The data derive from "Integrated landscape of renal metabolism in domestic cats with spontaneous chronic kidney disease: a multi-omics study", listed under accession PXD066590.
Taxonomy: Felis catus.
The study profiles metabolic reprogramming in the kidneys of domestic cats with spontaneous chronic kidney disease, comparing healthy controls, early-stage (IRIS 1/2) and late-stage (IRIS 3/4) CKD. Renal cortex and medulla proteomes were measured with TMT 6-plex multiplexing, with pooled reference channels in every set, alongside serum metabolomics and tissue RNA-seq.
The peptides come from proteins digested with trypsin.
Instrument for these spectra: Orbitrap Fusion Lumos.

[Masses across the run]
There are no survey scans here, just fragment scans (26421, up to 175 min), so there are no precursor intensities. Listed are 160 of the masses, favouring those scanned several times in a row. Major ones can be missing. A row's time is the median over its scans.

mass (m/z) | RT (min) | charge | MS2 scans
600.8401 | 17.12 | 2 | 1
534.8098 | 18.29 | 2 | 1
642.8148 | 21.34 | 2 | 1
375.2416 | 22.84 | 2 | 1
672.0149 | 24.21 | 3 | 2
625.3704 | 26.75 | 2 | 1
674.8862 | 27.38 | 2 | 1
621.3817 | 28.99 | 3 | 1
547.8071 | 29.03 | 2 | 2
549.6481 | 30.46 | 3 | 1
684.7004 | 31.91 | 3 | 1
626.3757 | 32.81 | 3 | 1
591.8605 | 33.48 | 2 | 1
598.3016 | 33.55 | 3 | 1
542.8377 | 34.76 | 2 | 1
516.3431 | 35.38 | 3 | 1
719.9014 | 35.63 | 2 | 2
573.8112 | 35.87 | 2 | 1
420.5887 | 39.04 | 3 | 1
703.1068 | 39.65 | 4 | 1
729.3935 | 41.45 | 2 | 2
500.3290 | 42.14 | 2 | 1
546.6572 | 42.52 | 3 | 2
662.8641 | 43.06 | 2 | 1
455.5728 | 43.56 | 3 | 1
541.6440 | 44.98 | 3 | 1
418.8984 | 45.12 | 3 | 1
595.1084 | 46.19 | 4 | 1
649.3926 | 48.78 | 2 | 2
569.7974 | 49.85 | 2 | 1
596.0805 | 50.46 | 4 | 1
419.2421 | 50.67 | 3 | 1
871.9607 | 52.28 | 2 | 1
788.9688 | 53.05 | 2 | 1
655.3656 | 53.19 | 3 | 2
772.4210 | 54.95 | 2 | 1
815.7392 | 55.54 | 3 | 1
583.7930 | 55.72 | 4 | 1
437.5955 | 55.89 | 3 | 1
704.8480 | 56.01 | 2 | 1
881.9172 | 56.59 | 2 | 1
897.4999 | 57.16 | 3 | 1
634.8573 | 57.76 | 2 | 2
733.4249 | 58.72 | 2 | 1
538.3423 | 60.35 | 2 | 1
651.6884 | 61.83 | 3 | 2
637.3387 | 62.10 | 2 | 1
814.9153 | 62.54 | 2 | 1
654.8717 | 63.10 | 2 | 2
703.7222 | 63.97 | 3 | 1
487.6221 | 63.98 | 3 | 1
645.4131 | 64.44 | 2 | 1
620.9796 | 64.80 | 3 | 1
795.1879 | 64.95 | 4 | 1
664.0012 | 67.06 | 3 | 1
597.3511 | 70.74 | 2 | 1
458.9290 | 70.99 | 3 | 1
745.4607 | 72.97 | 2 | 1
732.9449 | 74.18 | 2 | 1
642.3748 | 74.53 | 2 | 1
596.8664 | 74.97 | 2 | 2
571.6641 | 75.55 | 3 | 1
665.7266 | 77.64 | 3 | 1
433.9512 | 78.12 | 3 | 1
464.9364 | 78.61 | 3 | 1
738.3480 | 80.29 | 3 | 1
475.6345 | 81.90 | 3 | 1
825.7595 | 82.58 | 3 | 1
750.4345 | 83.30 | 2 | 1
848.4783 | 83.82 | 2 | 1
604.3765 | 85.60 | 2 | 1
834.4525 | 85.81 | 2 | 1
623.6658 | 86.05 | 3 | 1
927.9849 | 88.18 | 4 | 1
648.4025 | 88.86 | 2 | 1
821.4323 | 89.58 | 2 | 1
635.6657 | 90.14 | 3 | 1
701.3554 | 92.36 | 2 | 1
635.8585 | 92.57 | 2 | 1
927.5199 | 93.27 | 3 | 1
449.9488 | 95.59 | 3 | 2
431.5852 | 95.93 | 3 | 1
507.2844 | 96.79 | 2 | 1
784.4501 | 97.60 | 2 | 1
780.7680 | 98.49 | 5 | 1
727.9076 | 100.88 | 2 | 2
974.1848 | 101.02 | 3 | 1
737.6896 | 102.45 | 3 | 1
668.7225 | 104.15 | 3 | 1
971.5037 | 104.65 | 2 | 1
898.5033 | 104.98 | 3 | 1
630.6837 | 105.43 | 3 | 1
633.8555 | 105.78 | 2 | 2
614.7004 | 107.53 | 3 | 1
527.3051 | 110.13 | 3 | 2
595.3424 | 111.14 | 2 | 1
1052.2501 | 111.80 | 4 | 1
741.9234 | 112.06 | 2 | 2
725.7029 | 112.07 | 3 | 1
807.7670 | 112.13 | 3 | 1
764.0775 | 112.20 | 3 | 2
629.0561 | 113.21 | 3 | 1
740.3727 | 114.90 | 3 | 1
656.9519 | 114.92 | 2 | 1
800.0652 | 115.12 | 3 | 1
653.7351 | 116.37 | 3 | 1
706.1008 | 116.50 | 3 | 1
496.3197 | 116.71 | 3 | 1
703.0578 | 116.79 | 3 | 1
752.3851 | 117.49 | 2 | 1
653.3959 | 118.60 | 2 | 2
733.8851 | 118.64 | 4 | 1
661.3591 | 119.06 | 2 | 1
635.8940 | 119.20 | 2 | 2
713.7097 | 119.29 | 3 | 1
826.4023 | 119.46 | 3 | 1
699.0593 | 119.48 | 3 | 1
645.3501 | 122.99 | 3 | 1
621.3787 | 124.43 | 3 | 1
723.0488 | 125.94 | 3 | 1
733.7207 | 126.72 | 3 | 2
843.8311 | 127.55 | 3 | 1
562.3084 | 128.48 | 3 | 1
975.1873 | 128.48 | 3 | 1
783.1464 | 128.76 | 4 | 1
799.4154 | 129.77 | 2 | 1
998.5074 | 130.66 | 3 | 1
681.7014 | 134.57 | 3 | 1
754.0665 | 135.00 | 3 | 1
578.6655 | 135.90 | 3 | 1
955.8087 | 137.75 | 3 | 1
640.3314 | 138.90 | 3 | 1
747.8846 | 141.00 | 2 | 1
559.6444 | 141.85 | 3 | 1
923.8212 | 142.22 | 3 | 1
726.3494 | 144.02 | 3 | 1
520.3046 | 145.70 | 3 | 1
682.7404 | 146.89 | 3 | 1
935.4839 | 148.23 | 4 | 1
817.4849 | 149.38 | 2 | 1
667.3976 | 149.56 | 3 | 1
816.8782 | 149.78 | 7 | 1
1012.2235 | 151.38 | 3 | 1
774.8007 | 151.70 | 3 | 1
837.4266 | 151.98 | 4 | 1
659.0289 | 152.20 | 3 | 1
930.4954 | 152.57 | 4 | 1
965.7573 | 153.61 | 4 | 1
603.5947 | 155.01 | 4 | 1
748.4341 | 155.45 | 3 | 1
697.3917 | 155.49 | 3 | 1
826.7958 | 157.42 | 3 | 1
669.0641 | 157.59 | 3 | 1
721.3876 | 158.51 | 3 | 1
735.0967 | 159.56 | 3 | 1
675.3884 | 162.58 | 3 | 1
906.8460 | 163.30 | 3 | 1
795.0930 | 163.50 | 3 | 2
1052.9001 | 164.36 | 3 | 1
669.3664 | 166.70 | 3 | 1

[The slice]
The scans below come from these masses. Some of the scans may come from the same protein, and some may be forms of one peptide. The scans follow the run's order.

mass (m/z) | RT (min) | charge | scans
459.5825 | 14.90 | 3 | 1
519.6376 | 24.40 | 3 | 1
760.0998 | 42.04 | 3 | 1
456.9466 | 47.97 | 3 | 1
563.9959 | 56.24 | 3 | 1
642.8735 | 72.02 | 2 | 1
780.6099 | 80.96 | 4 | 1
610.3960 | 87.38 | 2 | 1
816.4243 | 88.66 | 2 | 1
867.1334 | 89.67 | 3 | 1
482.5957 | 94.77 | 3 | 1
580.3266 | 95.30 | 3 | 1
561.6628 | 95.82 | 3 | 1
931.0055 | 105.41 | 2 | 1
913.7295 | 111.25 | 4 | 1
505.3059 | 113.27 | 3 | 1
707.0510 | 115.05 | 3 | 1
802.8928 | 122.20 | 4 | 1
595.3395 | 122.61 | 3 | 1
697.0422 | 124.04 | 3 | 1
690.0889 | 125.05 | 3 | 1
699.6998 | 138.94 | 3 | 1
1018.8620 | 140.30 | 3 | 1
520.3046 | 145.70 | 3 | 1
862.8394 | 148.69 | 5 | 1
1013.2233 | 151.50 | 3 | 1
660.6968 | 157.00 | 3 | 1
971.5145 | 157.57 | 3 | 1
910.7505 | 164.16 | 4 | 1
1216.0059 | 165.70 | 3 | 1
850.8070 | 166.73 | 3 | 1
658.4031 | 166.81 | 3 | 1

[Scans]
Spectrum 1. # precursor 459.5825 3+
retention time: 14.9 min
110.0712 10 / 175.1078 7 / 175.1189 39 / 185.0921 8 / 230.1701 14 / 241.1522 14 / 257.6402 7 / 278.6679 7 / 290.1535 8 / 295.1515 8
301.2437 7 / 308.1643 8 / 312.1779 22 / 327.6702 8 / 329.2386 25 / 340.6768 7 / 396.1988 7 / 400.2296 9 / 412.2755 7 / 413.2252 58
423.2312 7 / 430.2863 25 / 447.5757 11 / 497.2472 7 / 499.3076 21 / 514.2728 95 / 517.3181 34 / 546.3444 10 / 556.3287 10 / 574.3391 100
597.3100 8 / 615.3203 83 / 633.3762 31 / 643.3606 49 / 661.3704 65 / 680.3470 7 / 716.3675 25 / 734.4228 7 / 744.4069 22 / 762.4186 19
ID: (+229.16)-VTSGSTTTTHR
Assignment confidence: 99%
Peak annotations:
y1 +R 175.1189
y2 +H 312.1779
y3 +T 413.2252
y4 +T 514.2728
y4++ 257.6402
y5 +T 615.3203
y5++ 308.1643
y6 +T 716.3675
b1 +(+229.16)-V 329.2386
b2 +T 430.2863
b3 +S 517.3181
b4 +G 574.3391
b5 +S 661.3704
b6 +T 762.4186
y2-NH3 295.1515
y3-NH3 396.1988
y4-NH3 497.2472
y5-H2O 597.3100
b2-H2O 412.2755
b3-H2O 499.3076
b4-H2O 556.3287
b5-H2O 643.3606
b6-H2O 744.4069
a1 301.2437
a4 546.3444
a5 633.3762
a6 734.4228
immonium H 110.0712
intact tag 230.1701

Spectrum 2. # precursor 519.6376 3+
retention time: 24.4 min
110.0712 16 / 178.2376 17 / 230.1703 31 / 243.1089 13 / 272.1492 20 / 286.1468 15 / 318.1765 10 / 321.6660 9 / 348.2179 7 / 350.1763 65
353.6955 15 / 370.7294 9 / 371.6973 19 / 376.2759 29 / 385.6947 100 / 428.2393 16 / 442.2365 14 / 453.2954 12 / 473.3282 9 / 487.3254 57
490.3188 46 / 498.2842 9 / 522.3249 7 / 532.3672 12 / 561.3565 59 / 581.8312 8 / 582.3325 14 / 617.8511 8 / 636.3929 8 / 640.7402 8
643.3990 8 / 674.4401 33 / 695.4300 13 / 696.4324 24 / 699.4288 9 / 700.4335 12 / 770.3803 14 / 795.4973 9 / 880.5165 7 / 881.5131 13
ID: (+229.16)-M(+15.99)GHAGAIIAGGK(+229.16)
Assignment confidence: 99%
Peak annotations:
y1 +K(+229.16) 376.2759
y3 +GG 490.3188
y4 +A 561.3565
y5 +I 674.4401
b3++ +(+229.16)-M(+15.99)GH 286.1468
b4++ +A 321.6660
b5++ +G 350.1763
b6 +A 770.3803
b6++ 385.6947
b7++ +I 442.2365
immonium H 110.0712
intact tag 230.1703

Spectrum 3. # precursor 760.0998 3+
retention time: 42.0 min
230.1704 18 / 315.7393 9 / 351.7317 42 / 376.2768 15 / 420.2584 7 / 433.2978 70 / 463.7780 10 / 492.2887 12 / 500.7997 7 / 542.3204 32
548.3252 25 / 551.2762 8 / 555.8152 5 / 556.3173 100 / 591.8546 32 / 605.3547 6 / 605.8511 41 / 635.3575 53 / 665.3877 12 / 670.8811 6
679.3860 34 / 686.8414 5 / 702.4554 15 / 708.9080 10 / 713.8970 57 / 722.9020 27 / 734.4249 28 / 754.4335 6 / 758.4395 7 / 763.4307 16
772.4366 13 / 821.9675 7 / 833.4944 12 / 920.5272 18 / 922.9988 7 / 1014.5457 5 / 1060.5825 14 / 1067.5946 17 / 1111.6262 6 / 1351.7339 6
ID: (+229.16)-K(+229.16)DHSGQVFSVVSN(+0.98)GK(+229.16) selected as M+1
Assignment confidence: 90%
Peak annotations:
y1 +K(+229.16) 376.2768
y2 +G 433.2978
y3 +N(+0.98) 548.3252
y4 +S 635.3575
y5 +V 734.4249
y6 +V 833.4944
y7 +S 920.5272
y8 +F 1067.5946
y11 +GQV 1351.7339
b2 +(+229.16)-K(+229.16)D 702.4554
b2++ 351.7317
b3++ +H 420.2584
b4++ +S 463.7780
b5++ +G 492.2887
b6 +Q 1111.6262
b6++ 556.3173
b7++ +V 605.8511
b8++ +F 679.3860
b9++ +S 722.9020
b10++ +V 772.4366
b11++ +V 821.9675
b13++ +SN(+0.98) 922.9988
b9-H2O++ 713.8970
b10-H2O++ 763.4307
intact tag 230.1704

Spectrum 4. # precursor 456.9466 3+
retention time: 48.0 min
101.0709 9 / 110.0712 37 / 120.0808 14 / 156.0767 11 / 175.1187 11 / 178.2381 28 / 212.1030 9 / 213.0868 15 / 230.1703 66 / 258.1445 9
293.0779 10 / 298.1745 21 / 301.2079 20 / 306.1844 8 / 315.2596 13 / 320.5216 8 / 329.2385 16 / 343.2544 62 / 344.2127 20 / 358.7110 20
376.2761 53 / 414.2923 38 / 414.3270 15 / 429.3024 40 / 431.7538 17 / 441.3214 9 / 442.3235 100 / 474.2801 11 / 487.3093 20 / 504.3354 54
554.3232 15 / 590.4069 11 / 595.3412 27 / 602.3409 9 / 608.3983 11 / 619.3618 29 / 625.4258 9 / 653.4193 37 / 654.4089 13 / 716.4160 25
ID: (+229.16)-LVPNPDQK(+229.16)
Assignment confidence: 99%
Peak annotations:
y1 +K(+229.16) 376.2761
y2 +Q 504.3354
y3 +D 619.3618
y4 +P 716.4160
y4++ 358.7110
b1 +(+229.16)-L 343.2544
b2 +V 442.3235
b4 +PN 653.4193
y2-NH3 487.3093
y3-NH3 602.3409
a1 315.2596
a2 414.3270
a4 625.4258
int. PN 212.1030
int. PD 213.0868
immonium Q 101.0709
intact tag 230.1703

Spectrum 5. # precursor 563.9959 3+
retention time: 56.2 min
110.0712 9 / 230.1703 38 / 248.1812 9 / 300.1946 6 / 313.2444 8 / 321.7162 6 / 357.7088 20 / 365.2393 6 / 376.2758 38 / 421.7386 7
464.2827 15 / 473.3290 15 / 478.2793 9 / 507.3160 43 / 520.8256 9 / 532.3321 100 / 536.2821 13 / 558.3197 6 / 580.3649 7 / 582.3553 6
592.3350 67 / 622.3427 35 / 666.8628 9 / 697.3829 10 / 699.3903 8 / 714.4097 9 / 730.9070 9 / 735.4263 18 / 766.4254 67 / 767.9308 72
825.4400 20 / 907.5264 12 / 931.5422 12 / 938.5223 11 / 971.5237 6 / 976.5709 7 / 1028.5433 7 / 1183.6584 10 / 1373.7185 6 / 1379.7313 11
ID: (+229.16)-NVRDQLIDMK(+229.16)
Assignment confidence: 99%
Peak annotations:
y1 +K(+229.16) 376.2758
y2 +M 507.3160
y3 +D 622.3427
y4 +I 735.4263
y6 +QL 976.5709
b3++ +(+229.16)-NVR 300.1946
b4 +D 714.4097
b4++ 357.7088
b5++ +Q 421.7386
b6++ +L 478.2793
b8 +ID 1183.6584
b8++ 592.3350
b3-NH3 582.3553
b4-NH3 697.3829
b5-NH3 825.4400
b6-NH3 938.5223
parent-NH3+++ 558.3197
intact tag 230.1703

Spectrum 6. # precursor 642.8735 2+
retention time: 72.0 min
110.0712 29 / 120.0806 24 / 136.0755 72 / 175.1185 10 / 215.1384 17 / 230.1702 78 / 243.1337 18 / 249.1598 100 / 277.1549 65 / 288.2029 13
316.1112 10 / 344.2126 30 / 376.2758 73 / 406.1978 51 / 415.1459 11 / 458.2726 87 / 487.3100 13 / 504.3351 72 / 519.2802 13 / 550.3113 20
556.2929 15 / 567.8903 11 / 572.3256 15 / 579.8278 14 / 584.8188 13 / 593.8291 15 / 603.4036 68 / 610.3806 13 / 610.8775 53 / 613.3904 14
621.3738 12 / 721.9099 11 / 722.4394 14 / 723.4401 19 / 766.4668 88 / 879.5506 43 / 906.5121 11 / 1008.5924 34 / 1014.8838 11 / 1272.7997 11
ID: YIEIYVQK(+229.16)
Assignment confidence: 99%
Peak annotations:
y1 +K(+229.16) 376.2758
y2 +Q 504.3351
y3 +V 603.4036
y4 +Y 766.4668
y5 +I 879.5506
y6 +E 1008.5924
b2 +YI 277.1549
b3 +E 406.1978
b4 +I 519.2802
y2-NH3 487.3100
a2 249.1598
int. IE-CO 215.1384
int. IE 243.1337
immonium Y 136.0755
intact tag 230.1702

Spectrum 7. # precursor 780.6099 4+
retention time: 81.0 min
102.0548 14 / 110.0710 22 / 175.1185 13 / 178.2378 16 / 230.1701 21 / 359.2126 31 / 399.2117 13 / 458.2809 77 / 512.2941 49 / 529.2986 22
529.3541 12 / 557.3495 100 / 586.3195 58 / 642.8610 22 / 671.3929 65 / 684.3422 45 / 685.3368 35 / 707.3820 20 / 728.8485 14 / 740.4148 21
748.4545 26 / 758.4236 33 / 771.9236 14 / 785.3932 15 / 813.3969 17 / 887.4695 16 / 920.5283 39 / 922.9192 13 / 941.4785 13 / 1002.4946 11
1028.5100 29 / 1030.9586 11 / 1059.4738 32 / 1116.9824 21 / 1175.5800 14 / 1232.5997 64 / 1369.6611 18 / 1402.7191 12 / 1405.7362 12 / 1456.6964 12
ID: (+229.16)-EVVNSEDGSDC(+57.02)DLSHAFSGSLGDLHSR
Assignment confidence: 99%
Peak annotations:
y1 +R 175.1185
y3 +HS 399.2117
y4 +L 512.2941
y6 +GD 684.3422
y9 +GSL 941.4785
y10 +S 1028.5100
y11 +F 1175.5800
y19++ 1030.9586
y20++ +G 1059.4738
y21++ +D 1116.9824
b1 +(+229.16)-E 359.2126
b2 +V 458.2809
b3 +V 557.3495
b4 +N 671.3929
b5 +S 758.4236
b6 +E 887.4695
b7 +D 1002.4946
b5-H2O 740.4148
a3 529.3541
immonium E 102.0548
immonium H 110.0710
intact tag 230.1701

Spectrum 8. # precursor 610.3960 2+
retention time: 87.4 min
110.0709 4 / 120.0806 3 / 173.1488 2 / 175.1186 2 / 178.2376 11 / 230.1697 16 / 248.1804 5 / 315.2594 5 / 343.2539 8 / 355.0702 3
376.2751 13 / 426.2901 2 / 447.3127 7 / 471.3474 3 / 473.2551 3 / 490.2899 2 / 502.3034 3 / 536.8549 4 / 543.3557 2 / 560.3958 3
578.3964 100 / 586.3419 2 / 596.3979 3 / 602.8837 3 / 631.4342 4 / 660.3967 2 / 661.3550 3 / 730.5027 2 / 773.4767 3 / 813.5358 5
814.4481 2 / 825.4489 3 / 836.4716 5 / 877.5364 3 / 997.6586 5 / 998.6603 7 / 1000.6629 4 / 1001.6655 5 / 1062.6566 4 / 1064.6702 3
ID: (+229.16)-LM(+15.99)VALAK(+229.16)
Assignment confidence: 99%
Peak annotations:
y1 +K(+229.16) 376.2751
y2 +A 447.3127
y3 +L 560.3958
y4 +A 631.4342
y5 +V 730.5027
y6 +M(+15.99) 877.5364
b1 +(+229.16)-L 343.2539
b2 +M(+15.99) 490.2899
b4 +VA 660.3967
b5 +L 773.4767
y6-CH4SO 813.5358
b2-CH4SO 426.2901
b4-CH4SO 596.3979
a1 315.2594
parent-CH4SO++ 578.3964
intact tag 230.1697

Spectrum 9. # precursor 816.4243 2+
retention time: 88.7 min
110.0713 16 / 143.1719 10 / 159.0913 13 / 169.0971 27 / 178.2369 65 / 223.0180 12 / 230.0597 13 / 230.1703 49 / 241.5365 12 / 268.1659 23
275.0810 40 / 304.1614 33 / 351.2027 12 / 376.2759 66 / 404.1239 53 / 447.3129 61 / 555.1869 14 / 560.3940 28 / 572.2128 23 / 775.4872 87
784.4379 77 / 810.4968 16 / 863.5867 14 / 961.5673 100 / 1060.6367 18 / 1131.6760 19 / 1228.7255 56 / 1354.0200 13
ID: C(+57.02)NEPAVWSQLAK(+229.16)
Assignment confidence: 99%
Peak annotations:
y1 +K(+229.16) 376.2759
y2 +A 447.3129
y3 +L 560.3940
y5 +SQ 775.4872
y6 +W 961.5673
y7 +V 1060.6367
y8 +A 1131.6760
y9 +P 1228.7255
b2 +C(+57.02)N 275.0810
b3 +E 404.1239
b5 +PA 572.2128
b5-NH3 555.1869
int. PA 169.0971
int. PAV 268.1659
immonium W 159.0913
intact tag 230.1703

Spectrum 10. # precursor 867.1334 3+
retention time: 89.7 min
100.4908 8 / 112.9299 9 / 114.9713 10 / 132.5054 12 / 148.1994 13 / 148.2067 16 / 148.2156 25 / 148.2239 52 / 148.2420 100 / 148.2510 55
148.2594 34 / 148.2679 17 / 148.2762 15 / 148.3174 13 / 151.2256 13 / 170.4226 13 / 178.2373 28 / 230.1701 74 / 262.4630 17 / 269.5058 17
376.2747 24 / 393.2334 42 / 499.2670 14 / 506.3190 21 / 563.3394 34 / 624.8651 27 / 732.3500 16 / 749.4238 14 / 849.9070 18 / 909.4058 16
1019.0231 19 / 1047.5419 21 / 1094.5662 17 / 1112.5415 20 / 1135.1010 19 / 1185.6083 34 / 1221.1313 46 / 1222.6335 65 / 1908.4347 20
ID: (+229.16)-YLGPFGTEAGEGEAEK(+229.16)EK(+229.16)
Assignment confidence: 90%
Peak annotations:
y1 +K(+229.16) 376.2747
y7++ 624.8651
y15++ 1019.0231
y16++ +G 1047.5419
b1 +(+229.16)-Y 393.2334
b2 +L 506.3190
b3 +G 563.3394
b8 1094.5662
b10 +AG 1222.6335
intact tag 230.1701

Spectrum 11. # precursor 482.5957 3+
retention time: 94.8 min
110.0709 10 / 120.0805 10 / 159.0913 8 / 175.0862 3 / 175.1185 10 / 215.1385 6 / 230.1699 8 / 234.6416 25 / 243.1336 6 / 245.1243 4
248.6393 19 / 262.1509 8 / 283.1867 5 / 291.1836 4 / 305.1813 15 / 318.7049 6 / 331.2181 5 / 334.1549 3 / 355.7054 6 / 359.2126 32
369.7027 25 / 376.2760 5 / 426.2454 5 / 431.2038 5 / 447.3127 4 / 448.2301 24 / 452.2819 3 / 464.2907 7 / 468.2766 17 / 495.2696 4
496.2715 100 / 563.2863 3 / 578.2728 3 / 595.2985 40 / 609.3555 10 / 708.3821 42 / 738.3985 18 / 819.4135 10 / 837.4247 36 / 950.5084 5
ID: (+229.16)-EHLELFWSR
Assignment confidence: 99%
Peak annotations:
y1 +R 175.1185
y2 +S 262.1509
y3 +W 448.2301
y4 +F 595.2985
y5 +L 708.3821
y6 +E 837.4247
y7 +L 950.5084
b1 +(+229.16)-E 359.2126
b2 +H 496.2715
b2++ 248.6393
b3 +L 609.3555
b3++ 305.1813
b4 +E 738.3985
b4++ 369.7027
b5++ +L 426.2454
y2-NH3 245.1243
y3-NH3 431.2038
y4-NH3 578.2728
y6-H2O 819.4135
a1 331.2181
a2 468.2766
int. LE-CO 215.1385
int. LE 243.1336
int. FW 334.1549
immonium H 110.0709
immonium F 120.0805
immonium W 159.0913
intact tag 230.1699

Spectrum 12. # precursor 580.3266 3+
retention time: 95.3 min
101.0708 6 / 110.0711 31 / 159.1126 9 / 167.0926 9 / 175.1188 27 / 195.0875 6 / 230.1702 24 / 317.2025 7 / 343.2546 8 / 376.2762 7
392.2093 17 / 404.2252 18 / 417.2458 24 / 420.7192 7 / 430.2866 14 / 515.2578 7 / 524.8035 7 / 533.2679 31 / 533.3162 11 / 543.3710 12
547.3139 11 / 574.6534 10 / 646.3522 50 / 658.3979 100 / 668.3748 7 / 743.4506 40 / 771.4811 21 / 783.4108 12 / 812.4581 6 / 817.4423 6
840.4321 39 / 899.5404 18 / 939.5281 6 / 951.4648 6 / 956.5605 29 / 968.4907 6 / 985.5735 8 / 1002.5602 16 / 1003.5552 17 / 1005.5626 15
ID: (+229.16)-SLLDLQGHLEAASR
Assignment confidence: 99%
Peak annotations:
y1 +R 175.1188
y4 +AAS 404.2252
y5 +E 533.2679
y6 +L 646.3522
y7 +H 783.4108
y7++ 392.2093
y8 +G 840.4321
y8++ 420.7192
y9 +Q 968.4907
b1 +(+229.16)-S 317.2025
b2 +L 430.2866
b3 +L 543.3710
b4 +D 658.3979
b5 +L 771.4811
b6 +Q 899.5404
b7 +G 956.5605
b8++ +H 547.3139
b10++ +LE 668.3748
y5-H2O 515.2578
y9-NH3 951.4648
b7-NH3 939.5281
parent-NH3+++ 574.6534
int. GH-CO 167.0926
int. GH 195.0875
immonium Q 101.0708
immonium H 110.0711
intact tag 230.1702

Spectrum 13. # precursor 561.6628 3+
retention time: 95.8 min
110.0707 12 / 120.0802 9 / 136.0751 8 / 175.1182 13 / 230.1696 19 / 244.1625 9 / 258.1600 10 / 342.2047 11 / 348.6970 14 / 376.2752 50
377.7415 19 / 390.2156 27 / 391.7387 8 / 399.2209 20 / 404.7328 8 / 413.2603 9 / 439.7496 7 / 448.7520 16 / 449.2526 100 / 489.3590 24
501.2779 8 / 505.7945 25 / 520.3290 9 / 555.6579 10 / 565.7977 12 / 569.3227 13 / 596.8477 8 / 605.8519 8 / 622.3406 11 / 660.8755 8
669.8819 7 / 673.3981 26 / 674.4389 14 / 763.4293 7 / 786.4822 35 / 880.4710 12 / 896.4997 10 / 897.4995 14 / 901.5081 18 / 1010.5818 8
ID: (+229.16)-REAPVDLLSQIGR
Assignment confidence: 99%
Peak annotations:
y1 +R 175.1182
y6 673.3981
y7 +L 786.4822
y8 +D 901.5081
b2++ +(+229.16)-RE 258.1600
b4++ +AP 342.2047
b5++ +V 391.7387
b6 +D 897.4995
b6++ 449.2526
b7 +L 1010.5818
b7++ 505.7945
b9++ +LS 605.8519
b10++ +Q 669.8819
b3-NH3 569.3227
b6-NH3 880.4710
b9-H2O++ 596.8477
b10-H2O++ 660.8755
parent-H2O+++ 555.6579
intact tag 230.1696

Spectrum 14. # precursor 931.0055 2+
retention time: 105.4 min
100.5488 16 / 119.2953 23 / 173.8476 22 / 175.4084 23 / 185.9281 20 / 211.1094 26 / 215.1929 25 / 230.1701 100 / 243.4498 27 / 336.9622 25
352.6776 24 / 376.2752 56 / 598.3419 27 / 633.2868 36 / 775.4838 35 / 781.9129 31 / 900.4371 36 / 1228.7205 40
Compared with scan 9, this peptide measures about 229.16 Da heavier. Shared peaks include scan 9's y1, y5 and y9. Moved by the same mass: that scan's b3 to 633.2868.
ID: (+229.16)-C(+57.02)NEPAVWSQLAK(+229.16)
Assignment confidence: 90%
Peak annotations:
y1 +K(+229.16) 376.2752
y5 775.4838
y9 1228.7205
b3 +(+229.16)-C(+57.02)NE 633.2868
b6 +PAV 900.4371
intact tag 230.1701

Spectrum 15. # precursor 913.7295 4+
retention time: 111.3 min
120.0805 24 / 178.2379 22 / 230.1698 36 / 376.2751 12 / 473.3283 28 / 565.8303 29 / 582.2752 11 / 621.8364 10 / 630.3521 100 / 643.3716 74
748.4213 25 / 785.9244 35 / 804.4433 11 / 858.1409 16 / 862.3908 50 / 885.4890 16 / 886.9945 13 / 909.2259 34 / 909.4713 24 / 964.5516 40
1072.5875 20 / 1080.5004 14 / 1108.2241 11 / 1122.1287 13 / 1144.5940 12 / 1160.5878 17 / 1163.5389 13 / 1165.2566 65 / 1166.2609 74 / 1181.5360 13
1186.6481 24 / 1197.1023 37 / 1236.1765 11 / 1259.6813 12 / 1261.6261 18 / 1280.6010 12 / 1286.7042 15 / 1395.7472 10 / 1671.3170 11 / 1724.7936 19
ID: (+229.16)-TC(+57.02)EGGQFATVEVTDK(+229.16)PVDEGLREAMPK(+229.16)
Assignment confidence: 99%
Peak annotations:
y1 +K(+229.16) 376.2751
y2 +P 473.3283
y5 +EAM 804.4433
y8++ +GLR 565.8303
y9 +E 1259.6813
y9++ 630.3521
y12++ +PVD 785.9244
y13++ +K(+229.16) 964.5516
y13+++ 643.3716
y15++ +TD 1072.5875
y16++ +V 1122.1287
y16+++ 748.4213
y17++ +E 1186.6481
y18++ +V 1236.1765
y19++ +T 1286.7042
y19+++ 858.1409
y21++ +FA 1395.7472
b6 862.3908
b8 +FA 1080.5004
b9 +T 1181.5360
b10 +V 1280.6010
b14 1724.7936
b18++ 1197.1023
b19++ +E 1261.6261
y9-NH3++ 621.8364
b9-H2O 1163.5389
parent-H2O++++ 909.2259
parent-NH3++++ 909.4713
immonium F 120.0805
intact tag 230.1698

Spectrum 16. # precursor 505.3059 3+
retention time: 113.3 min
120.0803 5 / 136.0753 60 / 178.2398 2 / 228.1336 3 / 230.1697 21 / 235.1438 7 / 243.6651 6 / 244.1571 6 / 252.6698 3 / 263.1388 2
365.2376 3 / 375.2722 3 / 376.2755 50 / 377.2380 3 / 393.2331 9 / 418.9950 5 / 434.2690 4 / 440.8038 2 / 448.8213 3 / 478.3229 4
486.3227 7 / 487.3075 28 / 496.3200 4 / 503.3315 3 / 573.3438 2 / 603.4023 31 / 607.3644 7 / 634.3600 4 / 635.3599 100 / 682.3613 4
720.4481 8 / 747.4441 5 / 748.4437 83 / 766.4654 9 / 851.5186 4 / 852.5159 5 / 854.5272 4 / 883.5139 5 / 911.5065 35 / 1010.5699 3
Against scan 6, this peptide measures about 229.16 Da heavier. The peaks in common include that scan's y1, y3 and y4. Moved by the same mass: that scan's b3 to 635.3599, b4 to 748.4437.
ID: (+229.16)-YIEIYVQK(+229.16)
Assignment confidence: 99%
Peak annotations:
y1 +K(+229.16) 376.2755
y2++ +Q 252.6698
y3 +V 603.4023
y4 +Y 766.4654
b1 +(+229.16)-Y 393.2331
b3 +IE 635.3599
b4 +I 748.4437
b5 +Y 911.5065
b6 +V 1010.5699
y2-H2O 486.3227
y2-NH3 487.3075
y2-NH3++ 244.1571
a1 365.2376
a2 478.3229
a3 607.3644
a4 720.4481
a5 883.5139
int. VQ 228.1336
int. YV-CO 235.1438
int. YV 263.1388
immonium Y 136.0753
intact tag 230.1697

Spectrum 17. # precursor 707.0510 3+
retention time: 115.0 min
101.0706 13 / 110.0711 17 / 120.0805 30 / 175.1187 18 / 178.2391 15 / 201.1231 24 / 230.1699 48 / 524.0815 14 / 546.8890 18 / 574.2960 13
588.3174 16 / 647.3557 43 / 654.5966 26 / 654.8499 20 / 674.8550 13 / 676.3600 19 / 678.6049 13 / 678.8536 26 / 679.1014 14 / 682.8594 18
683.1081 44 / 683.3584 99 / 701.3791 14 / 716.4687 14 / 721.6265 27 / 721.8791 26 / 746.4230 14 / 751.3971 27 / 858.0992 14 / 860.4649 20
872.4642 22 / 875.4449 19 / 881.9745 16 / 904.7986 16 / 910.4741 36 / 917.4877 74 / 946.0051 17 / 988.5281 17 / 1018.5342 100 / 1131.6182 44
ID: NNK(+229.16)DSSLLTGNVMELVR
Assignment confidence: 99%
Peak annotations:
y1 +R 175.1187
y5 647.3557
y6 +V 746.4230
y7 +N 860.4649
y8 +G 917.4877
y9 +T 1018.5342
y10 +L 1131.6182
b4 701.3791
b6 +SS 875.4449
b7 +L 988.5281
b11-NH3++ 678.8536
int. SL 201.1231
intact tag 230.1699

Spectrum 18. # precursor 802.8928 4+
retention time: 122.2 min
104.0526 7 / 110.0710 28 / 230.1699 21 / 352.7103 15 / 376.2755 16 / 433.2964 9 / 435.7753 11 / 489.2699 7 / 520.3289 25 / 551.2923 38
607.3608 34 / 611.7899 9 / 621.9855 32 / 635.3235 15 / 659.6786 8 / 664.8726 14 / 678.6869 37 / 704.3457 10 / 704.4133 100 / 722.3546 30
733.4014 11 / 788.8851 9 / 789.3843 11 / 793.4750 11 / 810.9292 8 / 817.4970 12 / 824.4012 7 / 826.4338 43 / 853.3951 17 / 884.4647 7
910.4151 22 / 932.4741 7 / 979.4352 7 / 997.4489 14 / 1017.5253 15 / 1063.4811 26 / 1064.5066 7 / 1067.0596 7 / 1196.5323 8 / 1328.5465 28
ID: (+229.16)-EFESMGSESDIFTHLGEHELPSSGK(+229.16)
Assignment confidence: 99%
Peak annotations:
y1 +K(+229.16) 376.2755
y2 +G 433.2964
y3 +S 520.3289
y4 +S 607.3608
y5 +P 704.4133
y5++ 352.7103
y6 +L 817.4970
y13++ 810.9292
y14++ +F 884.4647
b3 +(+229.16)-EFE 635.3235
b4 +S 722.3546
b5 +M 853.3951
b6 +G 910.4151
b7 +S 997.4489
b10 +ESD 1328.5465
b17++ 1063.4811
b19++ +HE 1196.5323
b4-H2O 704.3457
b7-H2O 979.4352
immonium M 104.0526
immonium H 110.0710
intact tag 230.1699

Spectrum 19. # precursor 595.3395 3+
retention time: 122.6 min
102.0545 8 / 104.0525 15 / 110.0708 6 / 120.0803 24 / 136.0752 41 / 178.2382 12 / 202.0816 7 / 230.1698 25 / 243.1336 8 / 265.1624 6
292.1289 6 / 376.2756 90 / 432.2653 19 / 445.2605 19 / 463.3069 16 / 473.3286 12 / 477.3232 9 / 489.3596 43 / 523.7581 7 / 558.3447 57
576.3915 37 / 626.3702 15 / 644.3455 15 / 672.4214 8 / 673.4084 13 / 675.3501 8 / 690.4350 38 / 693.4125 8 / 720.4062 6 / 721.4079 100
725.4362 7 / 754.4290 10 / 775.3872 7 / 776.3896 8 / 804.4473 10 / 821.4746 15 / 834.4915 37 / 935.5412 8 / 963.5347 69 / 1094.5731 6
ID: (+229.16)-NTLYLEMNSLK(+229.16)
Assignment confidence: 99%
Peak annotations:
y1 +K(+229.16) 376.2756
y2 +L 489.3596
y3 +S 576.3915
y4 +N 690.4350
y5 +M 821.4746
b2 +(+229.16)-NT 445.2605
b3 +L 558.3447
b4 +Y 721.4079
b5 +L 834.4915
b6 +E 963.5347
b7 +M 1094.5731
y4-H2O 672.4214
y4-NH3 673.4084
y5-NH3 804.4473
a4 693.4125
a6 935.5412
int. NS 202.0816
int. LE 243.1336
immonium E 102.0545
immonium M 104.0525
immonium Y 136.0752
intact tag 230.1698

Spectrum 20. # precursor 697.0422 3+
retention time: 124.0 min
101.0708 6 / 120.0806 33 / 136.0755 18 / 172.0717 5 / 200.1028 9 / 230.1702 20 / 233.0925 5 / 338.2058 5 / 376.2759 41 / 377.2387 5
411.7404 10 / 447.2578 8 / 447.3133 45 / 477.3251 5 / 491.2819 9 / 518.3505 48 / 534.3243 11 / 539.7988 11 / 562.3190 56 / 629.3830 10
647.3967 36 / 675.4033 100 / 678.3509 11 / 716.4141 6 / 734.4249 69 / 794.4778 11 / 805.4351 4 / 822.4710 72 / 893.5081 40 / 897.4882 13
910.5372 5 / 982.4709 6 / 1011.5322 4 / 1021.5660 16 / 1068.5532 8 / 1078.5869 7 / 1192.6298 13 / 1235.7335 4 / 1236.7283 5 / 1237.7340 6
ID: (+229.16)-FNALFAQGNYSEAAK(+229.16)
Assignment confidence: 99%
Peak annotations:
y1 +K(+229.16) 376.2759
y2 +A 447.3133
y3 +A 518.3505
y4 +E 647.3967
y5 +S 734.4249
y6 +Y 897.4882
y7 +N 1011.5322
y8 +G 1068.5532
b1 +(+229.16)-F 377.2387
b2 +N 491.2819
b3 +A 562.3190
b4 +L 675.4033
b5 +F 822.4710
b6 +A 893.5081
b7 +Q 1021.5660
b8 +G 1078.5869
b9 +N 1192.6298
y4-H2O 629.3830
y5-H2O 716.4141
a3 534.3243
a5 794.4778
int. GN 172.0717
int. AQ 200.1028
immonium Q 101.0708
immonium F 120.0806
immonium Y 136.0755
intact tag 230.1702

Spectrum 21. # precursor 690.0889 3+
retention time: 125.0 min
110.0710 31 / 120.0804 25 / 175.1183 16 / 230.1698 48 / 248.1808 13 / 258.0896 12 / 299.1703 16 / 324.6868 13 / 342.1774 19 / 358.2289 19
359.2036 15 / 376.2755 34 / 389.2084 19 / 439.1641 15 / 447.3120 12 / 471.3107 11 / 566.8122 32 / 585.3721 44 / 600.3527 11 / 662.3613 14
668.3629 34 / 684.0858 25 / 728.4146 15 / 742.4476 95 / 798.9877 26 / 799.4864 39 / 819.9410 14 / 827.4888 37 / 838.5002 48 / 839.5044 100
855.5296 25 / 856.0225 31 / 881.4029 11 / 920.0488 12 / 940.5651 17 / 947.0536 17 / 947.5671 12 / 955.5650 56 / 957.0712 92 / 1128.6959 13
ID: (+229.16)-QLEQVIAK(+229.16)DLLPSR
Assignment confidence: 99%
Peak annotations:
y1 +R 175.1183
y3 +PS 359.2036
y5 +LL 585.3721
y8 +AK(+229.16)D 1128.6959
y12++ 799.4864
y13++ +L 856.0225
b1 +(+229.16)-Q 358.2289
b2 +L 471.3107
b3 +E 600.3527
b4 +Q 728.4146
b5 +V 827.4888
b6 +I 940.5651
b9++ +AK(+229.16)D 742.4476
b10++ +L 798.9877
b11++ +L 855.5296
b13++ +PS 947.5671
y3-NH3 342.1774
parent-H2O+++ 684.0858
intact tag 230.1698

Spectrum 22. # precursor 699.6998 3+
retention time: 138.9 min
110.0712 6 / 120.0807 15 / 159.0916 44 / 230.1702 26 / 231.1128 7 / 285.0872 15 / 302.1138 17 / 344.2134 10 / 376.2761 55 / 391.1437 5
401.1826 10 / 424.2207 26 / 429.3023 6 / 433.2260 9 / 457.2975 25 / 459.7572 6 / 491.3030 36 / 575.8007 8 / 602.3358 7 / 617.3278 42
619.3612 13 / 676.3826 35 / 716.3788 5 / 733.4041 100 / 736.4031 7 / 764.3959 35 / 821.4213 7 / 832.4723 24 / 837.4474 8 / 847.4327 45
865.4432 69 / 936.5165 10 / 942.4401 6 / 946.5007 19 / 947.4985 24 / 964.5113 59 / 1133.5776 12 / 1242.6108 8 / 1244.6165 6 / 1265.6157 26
ID: (+229.16)-NIC(+57.02)FTVWDVGGQDK(+229.16)
Assignment confidence: 99%
Peak annotations:
y1 +K(+229.16) 376.2761
y2 +D 491.3030
y3 +Q 619.3612
y4 +G 676.3826
y5 +G 733.4041
y6 +V 832.4723
y7 +D 947.4985
y8 +W 1133.5776
b1 +(+229.16)-N 344.2134
b2 +I 457.2975
b3 +C(+57.02) 617.3278
b4 +F 764.3959
b5 +T 865.4432
b6 +V 964.5113
b8 +WD 1265.6157
y3-NH3 602.3358
y5-NH3 716.3788
b5-H2O 847.4327
b6-H2O 946.5007
a2 429.3023
a4 736.4031
a5 837.4474
a6 936.5165
int. WD 302.1138
int. VWD 401.1826
immonium F 120.0807
immonium W 159.0916
intact tag 230.1702

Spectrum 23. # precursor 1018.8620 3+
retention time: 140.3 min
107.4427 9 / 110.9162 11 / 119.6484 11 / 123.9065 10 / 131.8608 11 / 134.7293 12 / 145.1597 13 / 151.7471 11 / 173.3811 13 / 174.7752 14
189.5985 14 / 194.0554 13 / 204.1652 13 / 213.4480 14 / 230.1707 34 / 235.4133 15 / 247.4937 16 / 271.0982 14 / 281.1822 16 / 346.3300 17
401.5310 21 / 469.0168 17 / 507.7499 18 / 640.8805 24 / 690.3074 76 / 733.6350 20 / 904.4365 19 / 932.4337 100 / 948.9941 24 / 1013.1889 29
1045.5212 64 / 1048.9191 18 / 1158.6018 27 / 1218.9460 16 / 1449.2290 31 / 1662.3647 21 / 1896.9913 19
ID: (+229.16)-GQC(+57.02)DLELINVC(+57.02)NENSLFK(+229.16)SLSR
Assignment confidence: 60%
Peak annotations:
y9++ 640.8805
y14 1896.9913
y14++ 948.9941
b4 690.3074
b6 +LE 932.4337
b7 +L 1045.5212
b8 +I 1158.6018
a6 904.4365
parent-NH3+++ 1013.1889
intact tag 230.1707

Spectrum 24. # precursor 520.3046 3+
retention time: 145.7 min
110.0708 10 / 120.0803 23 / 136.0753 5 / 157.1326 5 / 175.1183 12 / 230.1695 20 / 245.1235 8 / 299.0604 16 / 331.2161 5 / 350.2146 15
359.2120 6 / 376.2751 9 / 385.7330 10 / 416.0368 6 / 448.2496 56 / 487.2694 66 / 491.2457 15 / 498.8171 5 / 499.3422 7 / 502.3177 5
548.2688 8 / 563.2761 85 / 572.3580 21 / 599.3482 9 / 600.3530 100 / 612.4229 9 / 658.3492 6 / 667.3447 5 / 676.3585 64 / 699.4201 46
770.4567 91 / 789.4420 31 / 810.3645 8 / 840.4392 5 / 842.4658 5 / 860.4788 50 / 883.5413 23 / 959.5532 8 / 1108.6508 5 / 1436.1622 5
ID: (+229.16)-EQIVALLDSVSR
Assignment confidence: 99%
Peak annotations:
y1 +R 175.1183
y4 +SVS 448.2496
y5 +D 563.2761
y6 +L 676.3585
y7 +L 789.4420
y8 +A 860.4788
y9 +V 959.5532
b1 +(+229.16)-E 359.2120
b2 +Q 487.2694
b3 +I 600.3530
b4 +V 699.4201
b5 +A 770.4567
b6 +L 883.5413
y2-NH3 245.1235
y6-H2O 658.3492
y8-H2O 842.4658
a1 331.2161
a3 572.3580
intact tag 230.1695

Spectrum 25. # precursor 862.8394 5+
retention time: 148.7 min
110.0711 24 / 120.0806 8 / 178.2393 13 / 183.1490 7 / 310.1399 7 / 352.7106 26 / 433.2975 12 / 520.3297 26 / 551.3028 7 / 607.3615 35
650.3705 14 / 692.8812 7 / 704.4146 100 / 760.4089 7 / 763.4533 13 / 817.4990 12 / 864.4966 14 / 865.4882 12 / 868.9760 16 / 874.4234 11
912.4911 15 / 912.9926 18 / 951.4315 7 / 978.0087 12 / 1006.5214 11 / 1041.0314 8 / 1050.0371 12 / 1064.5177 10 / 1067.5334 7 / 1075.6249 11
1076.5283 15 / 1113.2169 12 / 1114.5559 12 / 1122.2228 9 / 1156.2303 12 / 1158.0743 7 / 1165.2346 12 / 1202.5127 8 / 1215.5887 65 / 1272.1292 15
Compared with scan 18, this peptide measures about 1101.62 Da heavier. Recurring here: that scan's y2, y3, y4, y5, y5++ and y6.
ID: (+229.16)-FSSVLTPTLREFESMGSESDIFTHLGEHELPSSGK(+229.16)
Assignment confidence: 99%
Peak annotations:
y2 +GK(+229.16) 433.2975
y3 +S 520.3297
y4 +S 607.3615
y5 +P 704.4146
y5++ 352.7106
y6 +L 817.4990
y12++ 760.4089
b3 +(+229.16)-FSS 551.3028
b4 +V 650.3705
b5 +L 763.4533
b6 +T 864.4966
b13++ 868.9760
b14++ +S 912.4911
b15++ +M 978.0087
b16++ +G 1006.5214
b17++ +S 1050.0371
b18++ +E 1114.5559
b19++ +S 1158.0743
b20++ +D 1215.5887
b21++ +I 1272.1292
b27+++ 1076.5283
b28+++ +H 1122.2228
b29+++ +E 1165.2346
b17-H2O++ 1041.0314
immonium H 110.0711
immonium F 120.0806
b14++ iso1 912.9926

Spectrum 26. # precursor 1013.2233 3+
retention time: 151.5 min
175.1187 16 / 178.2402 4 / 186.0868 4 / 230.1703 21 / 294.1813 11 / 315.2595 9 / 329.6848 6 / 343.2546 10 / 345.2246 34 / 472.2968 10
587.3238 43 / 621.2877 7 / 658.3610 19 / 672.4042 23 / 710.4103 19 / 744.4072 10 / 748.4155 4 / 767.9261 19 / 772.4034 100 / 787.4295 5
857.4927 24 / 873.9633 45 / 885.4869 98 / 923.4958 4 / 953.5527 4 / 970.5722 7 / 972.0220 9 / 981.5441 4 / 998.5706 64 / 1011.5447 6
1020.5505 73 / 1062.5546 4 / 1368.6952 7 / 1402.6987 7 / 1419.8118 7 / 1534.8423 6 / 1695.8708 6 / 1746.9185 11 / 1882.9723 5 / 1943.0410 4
ID: (+229.16)-IEDANLIPPVPDDK(+229.16)FQDLVDAVR
Assignment confidence: 99%
Peak annotations:
y1 +R 175.1187
y3 +AV 345.2246
y6 +LVD 672.4042
y7 +D 787.4295
y9 +FQ 1062.5546
y10 +K(+229.16) 1419.8118
y10++ 710.4103
y11 +D 1534.8423
y11++ 767.9261
y13 +PD 1746.9185
y13++ 873.9633
y14++ +V 923.4958
y15 +P 1943.0410
y15++ 972.0220
y16++ +P 1020.5505
b1 +(+229.16)-I 343.2546
b2 +E 472.2968
b3 +D 587.3238
b4 +A 658.3610
b5 +N 772.4034
b6 +L 885.4869
b7 +I 998.5706
y16-H2O++ 1011.5447
b7-NH3 981.5441
a1 315.2595
a5 744.4072
a6 857.4927
a7 970.5722
int. AN 186.0868
int. PPV 294.1813
int. PPVPDD 621.2877
int. DK(+229.16)FQ 748.4155
intact tag 230.1703

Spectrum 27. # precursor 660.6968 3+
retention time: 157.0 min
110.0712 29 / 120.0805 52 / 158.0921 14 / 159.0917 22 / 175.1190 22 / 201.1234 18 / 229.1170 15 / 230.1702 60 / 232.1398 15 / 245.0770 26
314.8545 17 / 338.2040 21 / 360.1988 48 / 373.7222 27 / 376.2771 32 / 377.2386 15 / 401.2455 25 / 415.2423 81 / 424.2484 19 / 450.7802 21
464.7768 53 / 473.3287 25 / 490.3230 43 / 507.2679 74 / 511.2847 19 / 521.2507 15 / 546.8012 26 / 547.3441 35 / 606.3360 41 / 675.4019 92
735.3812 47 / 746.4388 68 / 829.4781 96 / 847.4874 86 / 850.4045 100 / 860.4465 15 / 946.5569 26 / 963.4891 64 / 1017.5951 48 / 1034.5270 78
ID: (+229.16)-FLGQATVALDEVFGAGR
Assignment confidence: 99%
Peak annotations:
y1 +R 175.1190
y2 +G 232.1398
y4 +GA 360.1988
y5 +F 507.2679
y6 +V 606.3360
y7 +E 735.3812
y8 +D 850.4045
y9 +L 963.4891
y10 +A 1034.5270
b1 +(+229.16)-F 377.2386
b2 +L 490.3230
b3 +G 547.3441
b4 +Q 675.4019
b5 +A 746.4388
b6 +T 847.4874
b7 +V 946.5569
b8 +A 1017.5951
y1-NH3 158.0921
b6-H2O 829.4781
int. TV 201.1234
int. LD 229.1170
int. DE 245.0770
immonium F 120.0805
intact tag 230.1702

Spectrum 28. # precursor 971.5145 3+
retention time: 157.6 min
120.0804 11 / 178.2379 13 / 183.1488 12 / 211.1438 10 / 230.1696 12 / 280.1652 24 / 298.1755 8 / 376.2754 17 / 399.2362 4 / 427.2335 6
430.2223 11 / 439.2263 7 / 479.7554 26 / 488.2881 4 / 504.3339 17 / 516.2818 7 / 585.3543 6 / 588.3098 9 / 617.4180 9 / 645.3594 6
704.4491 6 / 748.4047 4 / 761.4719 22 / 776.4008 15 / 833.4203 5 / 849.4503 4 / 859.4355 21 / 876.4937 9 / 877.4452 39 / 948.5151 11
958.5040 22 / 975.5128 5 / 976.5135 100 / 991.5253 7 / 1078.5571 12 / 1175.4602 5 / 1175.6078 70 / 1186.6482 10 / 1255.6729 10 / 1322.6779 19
ID: (+229.16)-GIGMGMTVPISFAVFPSDDGSLQK(+229.16)
Assignment confidence: 99%
Peak annotations:
y1 +K(+229.16) 376.2754
y2 +Q 504.3339
y3 +L 617.4180
y4 +S 704.4491
y5 +G 761.4719
y6 +D 876.4937
y7 +D 991.5253
y8 +S 1078.5571
y9 +P 1175.6078
y9++ 588.3098
y10 +F 1322.6779
b5 645.3594
b6 +M 776.4008
b7 +T 877.4452
b8 +V 976.5135
b10 +PI 1186.6482
b7-H2O 859.4355
b8-H2O 958.5040
b11-H2O 1255.6729
a6 748.4047
a7 849.4503
a8 948.5151
int. PI-CO 183.1488
int. PI 211.1438
int. TVP-H2O 280.1652
int. TVP 298.1755
int. PISFA 516.2818
immonium F 120.0804
intact tag 230.1696

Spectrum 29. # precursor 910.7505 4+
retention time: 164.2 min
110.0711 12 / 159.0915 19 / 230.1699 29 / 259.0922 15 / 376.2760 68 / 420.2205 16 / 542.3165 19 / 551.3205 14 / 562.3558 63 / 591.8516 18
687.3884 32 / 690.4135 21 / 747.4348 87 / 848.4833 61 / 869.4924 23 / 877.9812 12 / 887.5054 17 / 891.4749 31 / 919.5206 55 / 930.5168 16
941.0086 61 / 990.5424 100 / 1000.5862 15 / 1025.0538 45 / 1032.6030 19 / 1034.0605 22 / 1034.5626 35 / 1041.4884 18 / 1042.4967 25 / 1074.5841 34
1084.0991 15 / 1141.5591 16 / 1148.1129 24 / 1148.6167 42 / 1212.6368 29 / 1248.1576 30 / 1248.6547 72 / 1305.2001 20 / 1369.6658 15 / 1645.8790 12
ID: (+229.16)-AGTLDLSLTVQGMQHVVSVEEALLATGQWK(+229.16)
Assignment confidence: 99%
Peak annotations:
y1 +K(+229.16) 376.2760
y2 +W 562.3558
y3 +Q 690.4135
y4 +G 747.4348
y5 +T 848.4833
y6 +A 919.5206
y7 +L 1032.6030
b5 687.3884
b7 +LS 887.5054
b8 +L 1000.5862
b15++ 891.4749
b16++ +V 941.0086
b17++ +V 990.5424
b18++ +S 1034.0605
b20++ +VE 1148.1129
b21++ +E 1212.6368
b22++ +A 1248.1576
b7-H2O 869.4924
b18-H2O++ 1025.0538
b19-H2O++ 1074.5841
int. EE 259.0922
immonium H 110.0711
immonium W 159.0915
intact tag 230.1699
b18++ iso1 1034.5626
b20++ iso1 1148.6167
b22++ iso1 1248.6547

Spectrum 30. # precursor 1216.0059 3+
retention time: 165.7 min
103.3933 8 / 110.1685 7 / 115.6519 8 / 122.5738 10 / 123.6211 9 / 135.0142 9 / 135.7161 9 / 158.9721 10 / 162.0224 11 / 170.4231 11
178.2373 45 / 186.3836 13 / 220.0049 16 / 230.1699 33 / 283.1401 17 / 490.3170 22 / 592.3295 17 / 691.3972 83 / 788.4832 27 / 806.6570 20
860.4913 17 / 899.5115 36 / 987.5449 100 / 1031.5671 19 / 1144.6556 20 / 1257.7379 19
ID: (+229.16)-FQSVPAQPGQTSPLLQYFGILLDQGQLNK(+229.16)
Assignment confidence: 90%
Peak annotations:
y2 +NK(+229.16) 490.3170
y5 +GQL 788.4832
y7 +DQ 1031.5671
y8 +L 1144.6556
y9 +L 1257.7379
b3 +(+229.16)-FQS 592.3295
b4 +V 691.3972
b7 +PAQ 987.5449
y6-NH3 899.5115
y13-H2O++ 860.4913
int. QPG 283.1401
intact tag 230.1699

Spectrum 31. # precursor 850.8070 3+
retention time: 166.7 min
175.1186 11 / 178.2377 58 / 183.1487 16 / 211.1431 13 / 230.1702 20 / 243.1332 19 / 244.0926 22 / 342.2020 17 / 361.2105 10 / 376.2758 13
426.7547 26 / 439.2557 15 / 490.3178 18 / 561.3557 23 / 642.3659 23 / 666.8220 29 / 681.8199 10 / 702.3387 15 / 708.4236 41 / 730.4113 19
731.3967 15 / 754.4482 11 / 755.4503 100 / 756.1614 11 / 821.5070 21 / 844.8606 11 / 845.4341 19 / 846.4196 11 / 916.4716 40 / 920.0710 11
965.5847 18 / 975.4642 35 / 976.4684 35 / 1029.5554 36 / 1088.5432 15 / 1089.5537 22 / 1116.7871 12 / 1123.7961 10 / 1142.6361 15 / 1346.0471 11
ID: (+229.16)-MLQEDELQDAVLLLFANK(+229.16) selected as M+2
Assignment confidence: 60%
Runners-up: (+229.16)-MLQEDELQ(+0.98)DAVLLLFANK(+229.16) selected as M+1, 40%
Deamidation and a 13C precursor both add about 1 Da.
Peak annotations, taking the likeliest candidate:
y1 +K(+229.16) 376.2758
y2 +N 490.3178
y3 +A 561.3557
y4 +F 708.4236
y5 +L 821.5070
b1 +(+229.16)-M 361.2105
b4 +LQE 731.3967
b5 +D 846.4196
b6 +E 975.4642
b7 +L 1088.5432
y16-NH3++ 1029.5554
intact tag 230.1702
b6 iso1 976.4684
b7 iso1 1089.5537

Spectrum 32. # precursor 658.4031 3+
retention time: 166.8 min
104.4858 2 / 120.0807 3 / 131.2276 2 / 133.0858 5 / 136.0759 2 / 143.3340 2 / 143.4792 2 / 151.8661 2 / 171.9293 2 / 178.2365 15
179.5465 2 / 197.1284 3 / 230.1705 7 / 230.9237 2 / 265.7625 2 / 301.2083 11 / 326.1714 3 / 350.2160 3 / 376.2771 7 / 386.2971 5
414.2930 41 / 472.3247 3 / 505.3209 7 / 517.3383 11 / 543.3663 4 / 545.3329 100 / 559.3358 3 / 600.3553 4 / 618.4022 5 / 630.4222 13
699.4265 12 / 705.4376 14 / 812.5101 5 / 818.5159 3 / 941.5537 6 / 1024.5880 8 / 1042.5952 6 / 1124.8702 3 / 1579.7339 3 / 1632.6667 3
ID: (+229.16)-LQEVIETLLSLEK(+229.16)
Assignment confidence: 99%
Peak annotations:
y1 +K(+229.16) 376.2771
y2 +E 505.3209
y3 +L 618.4022
y4 +S 705.4376
y5 +L 818.5159
b3 +(+229.16)-LQE 600.3553
b4 +V 699.4265
b5 +I 812.5101
b6 +E 941.5537
b7 +T 1042.5952
b7-H2O 1024.5880
intact tag 230.1705

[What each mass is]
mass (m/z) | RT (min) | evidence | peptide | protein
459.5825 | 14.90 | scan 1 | (+229.16)-VTSGSTTTTHR | FGA
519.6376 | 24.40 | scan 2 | (+229.16)-M(+15.99)GHAGAIIAGGK(+229.16) | SUCLG1
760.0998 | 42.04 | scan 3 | (+229.16)-K(+229.16)DHSGQVFSVVSN(+0.98)GK(+229.16) selected as M+1 | THBS1
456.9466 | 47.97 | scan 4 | (+229.16)-LVPNPDQK(+229.16) | THBS1
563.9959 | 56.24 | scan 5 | (+229.16)-NVRDQLIDMK(+229.16) | FGA
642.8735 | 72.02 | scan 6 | YIEIYVQK(+229.16) | CLTC
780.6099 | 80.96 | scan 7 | (+229.16)-EVVNSEDGSDC(+57.02)DLSHAFSGSLGDLHSR | FGA
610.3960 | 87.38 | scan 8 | (+229.16)-LM(+15.99)VALAK(+229.16) | ANXA2
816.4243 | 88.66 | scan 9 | C(+57.02)NEPAVWSQLAK(+229.16) | CLTC
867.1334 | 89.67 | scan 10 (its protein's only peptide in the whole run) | (+229.16)-YLGPFGTEAGEGEAEK(+229.16)EK(+229.16) | PPP1R18 (rests on one peptide)
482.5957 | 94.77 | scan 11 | (+229.16)-EHLELFWSR | CLTC
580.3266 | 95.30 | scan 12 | (+229.16)-SLLDLQGHLEAASR | RAB11FIP5
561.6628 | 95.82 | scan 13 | (+229.16)-REAPVDLLSQIGR | TMEM109
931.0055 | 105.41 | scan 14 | (+229.16)-C(+57.02)NEPAVWSQLAK(+229.16) | CLTC
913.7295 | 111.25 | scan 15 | (+229.16)-TC(+57.02)EGGQFATVEVTDK(+229.16)PVDEGLREAMPK(+229.16) | HEBP1
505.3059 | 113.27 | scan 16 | (+229.16)-YIEIYVQK(+229.16) | CLTC
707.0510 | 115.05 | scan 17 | NNK(+229.16)DSSLLTGNVMELVR | FGA
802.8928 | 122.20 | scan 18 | (+229.16)-EFESMGSESDIFTHLGEHELPSSGK(+229.16) | FGA
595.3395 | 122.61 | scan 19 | (+229.16)-NTLYLEMNSLK(+229.16) | Ig-like domain-containing protein (A0ABI7Y1J8) (or a close relative)
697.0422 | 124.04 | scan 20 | (+229.16)-FNALFAQGNYSEAAK(+229.16) | CLTC
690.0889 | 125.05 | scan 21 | (+229.16)-QLEQVIAK(+229.16)DLLPSR | FGA
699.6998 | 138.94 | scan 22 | (+229.16)-NIC(+57.02)FTVWDVGGQDK(+229.16) | ADP-ribosylation factor (A0ABI7ZT40)
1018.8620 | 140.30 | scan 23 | (+229.16)-GQC(+57.02)DLELINVC(+57.02)NENSLFK(+229.16)SLSR (uncertain) | CLTC, if the peptide is right
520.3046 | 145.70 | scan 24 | (+229.16)-EQIVALLDSVSR | CASP3
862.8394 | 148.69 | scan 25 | (+229.16)-FSSVLTPTLREFESMGSESDIFTHLGEHELPSSGK(+229.16) | FGA
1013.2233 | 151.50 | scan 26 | (+229.16)-IEDANLIPPVPDDK(+229.16)FQDLVDAVR | THBS1
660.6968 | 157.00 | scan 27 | (+229.16)-FLGQATVALDEVFGAGR | RAB11FIP5
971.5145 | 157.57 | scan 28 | (+229.16)-GIGMGMTVPISFAVFPSDDGSLQK(+229.16) | HEBP1
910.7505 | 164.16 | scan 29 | (+229.16)-AGTLDLSLTVQGMQHVVSVEEALLATGQWK(+229.16) | THBS1
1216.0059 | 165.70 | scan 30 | (+229.16)-FQSVPAQPGQTSPLLQYFGILLDQGQLNK(+229.16) | CLTC
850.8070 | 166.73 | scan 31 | (+229.16)-MLQEDELQDAVLLLFANK(+229.16) selected as M+2 (uncertain) | ADP-ribosylation factor (A0ABI7ZT40)
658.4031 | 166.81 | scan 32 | (+229.16)-LQEVIETLLSLEK(+229.16) | PSMD12

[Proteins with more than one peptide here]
- Scans 1, 5, 7, 17, 18, 21 and 25: 7 peptides of Fibrinogen alpha chain (FGA, A0ABI7Z0H7). These scans cover residues 98-114, 158-167, 203-216, 493-503, 525-551 and 568-602 of its 901 residues.
- Scans 3, 4, 26 and 29: 4 peptides of Thrombospondin 1 (THBS1, A0ABI7YQD1). These scans cover residues 61-83, 110-154 and 912-919 of its 1170 residues.
- Scans 6, 9, 11, 14, 16, 20 and 30: 5 peptides of Clathrin heavy chain (CLTC, A0ABI7Z5T9). These scans cover residues 368-382, 401-429, 799-806, 1102-1113 and 1334-1342 of its 1682 residues. Scan 23 may belong here too.
- Scans 12 and 27: 2 peptides of RAB11 family interacting protein 5 (RAB11FIP5, A0ABI7XL84). These scans cover residues 123-139 and 320-333 of its 1314 residues.
- Scans 15 and 28: 2 peptides of Heme-binding protein 1 (HEBP1, A0ABI7ZAY5). These scans cover residues 35-61 and 73-96 of its 225 residues.
- Scans 22 and 31: 2 peptides of ADP-ribosylation factor (A0ABI7ZT40). These scans cover residues 70-83 and 120-137 of its 190 residues.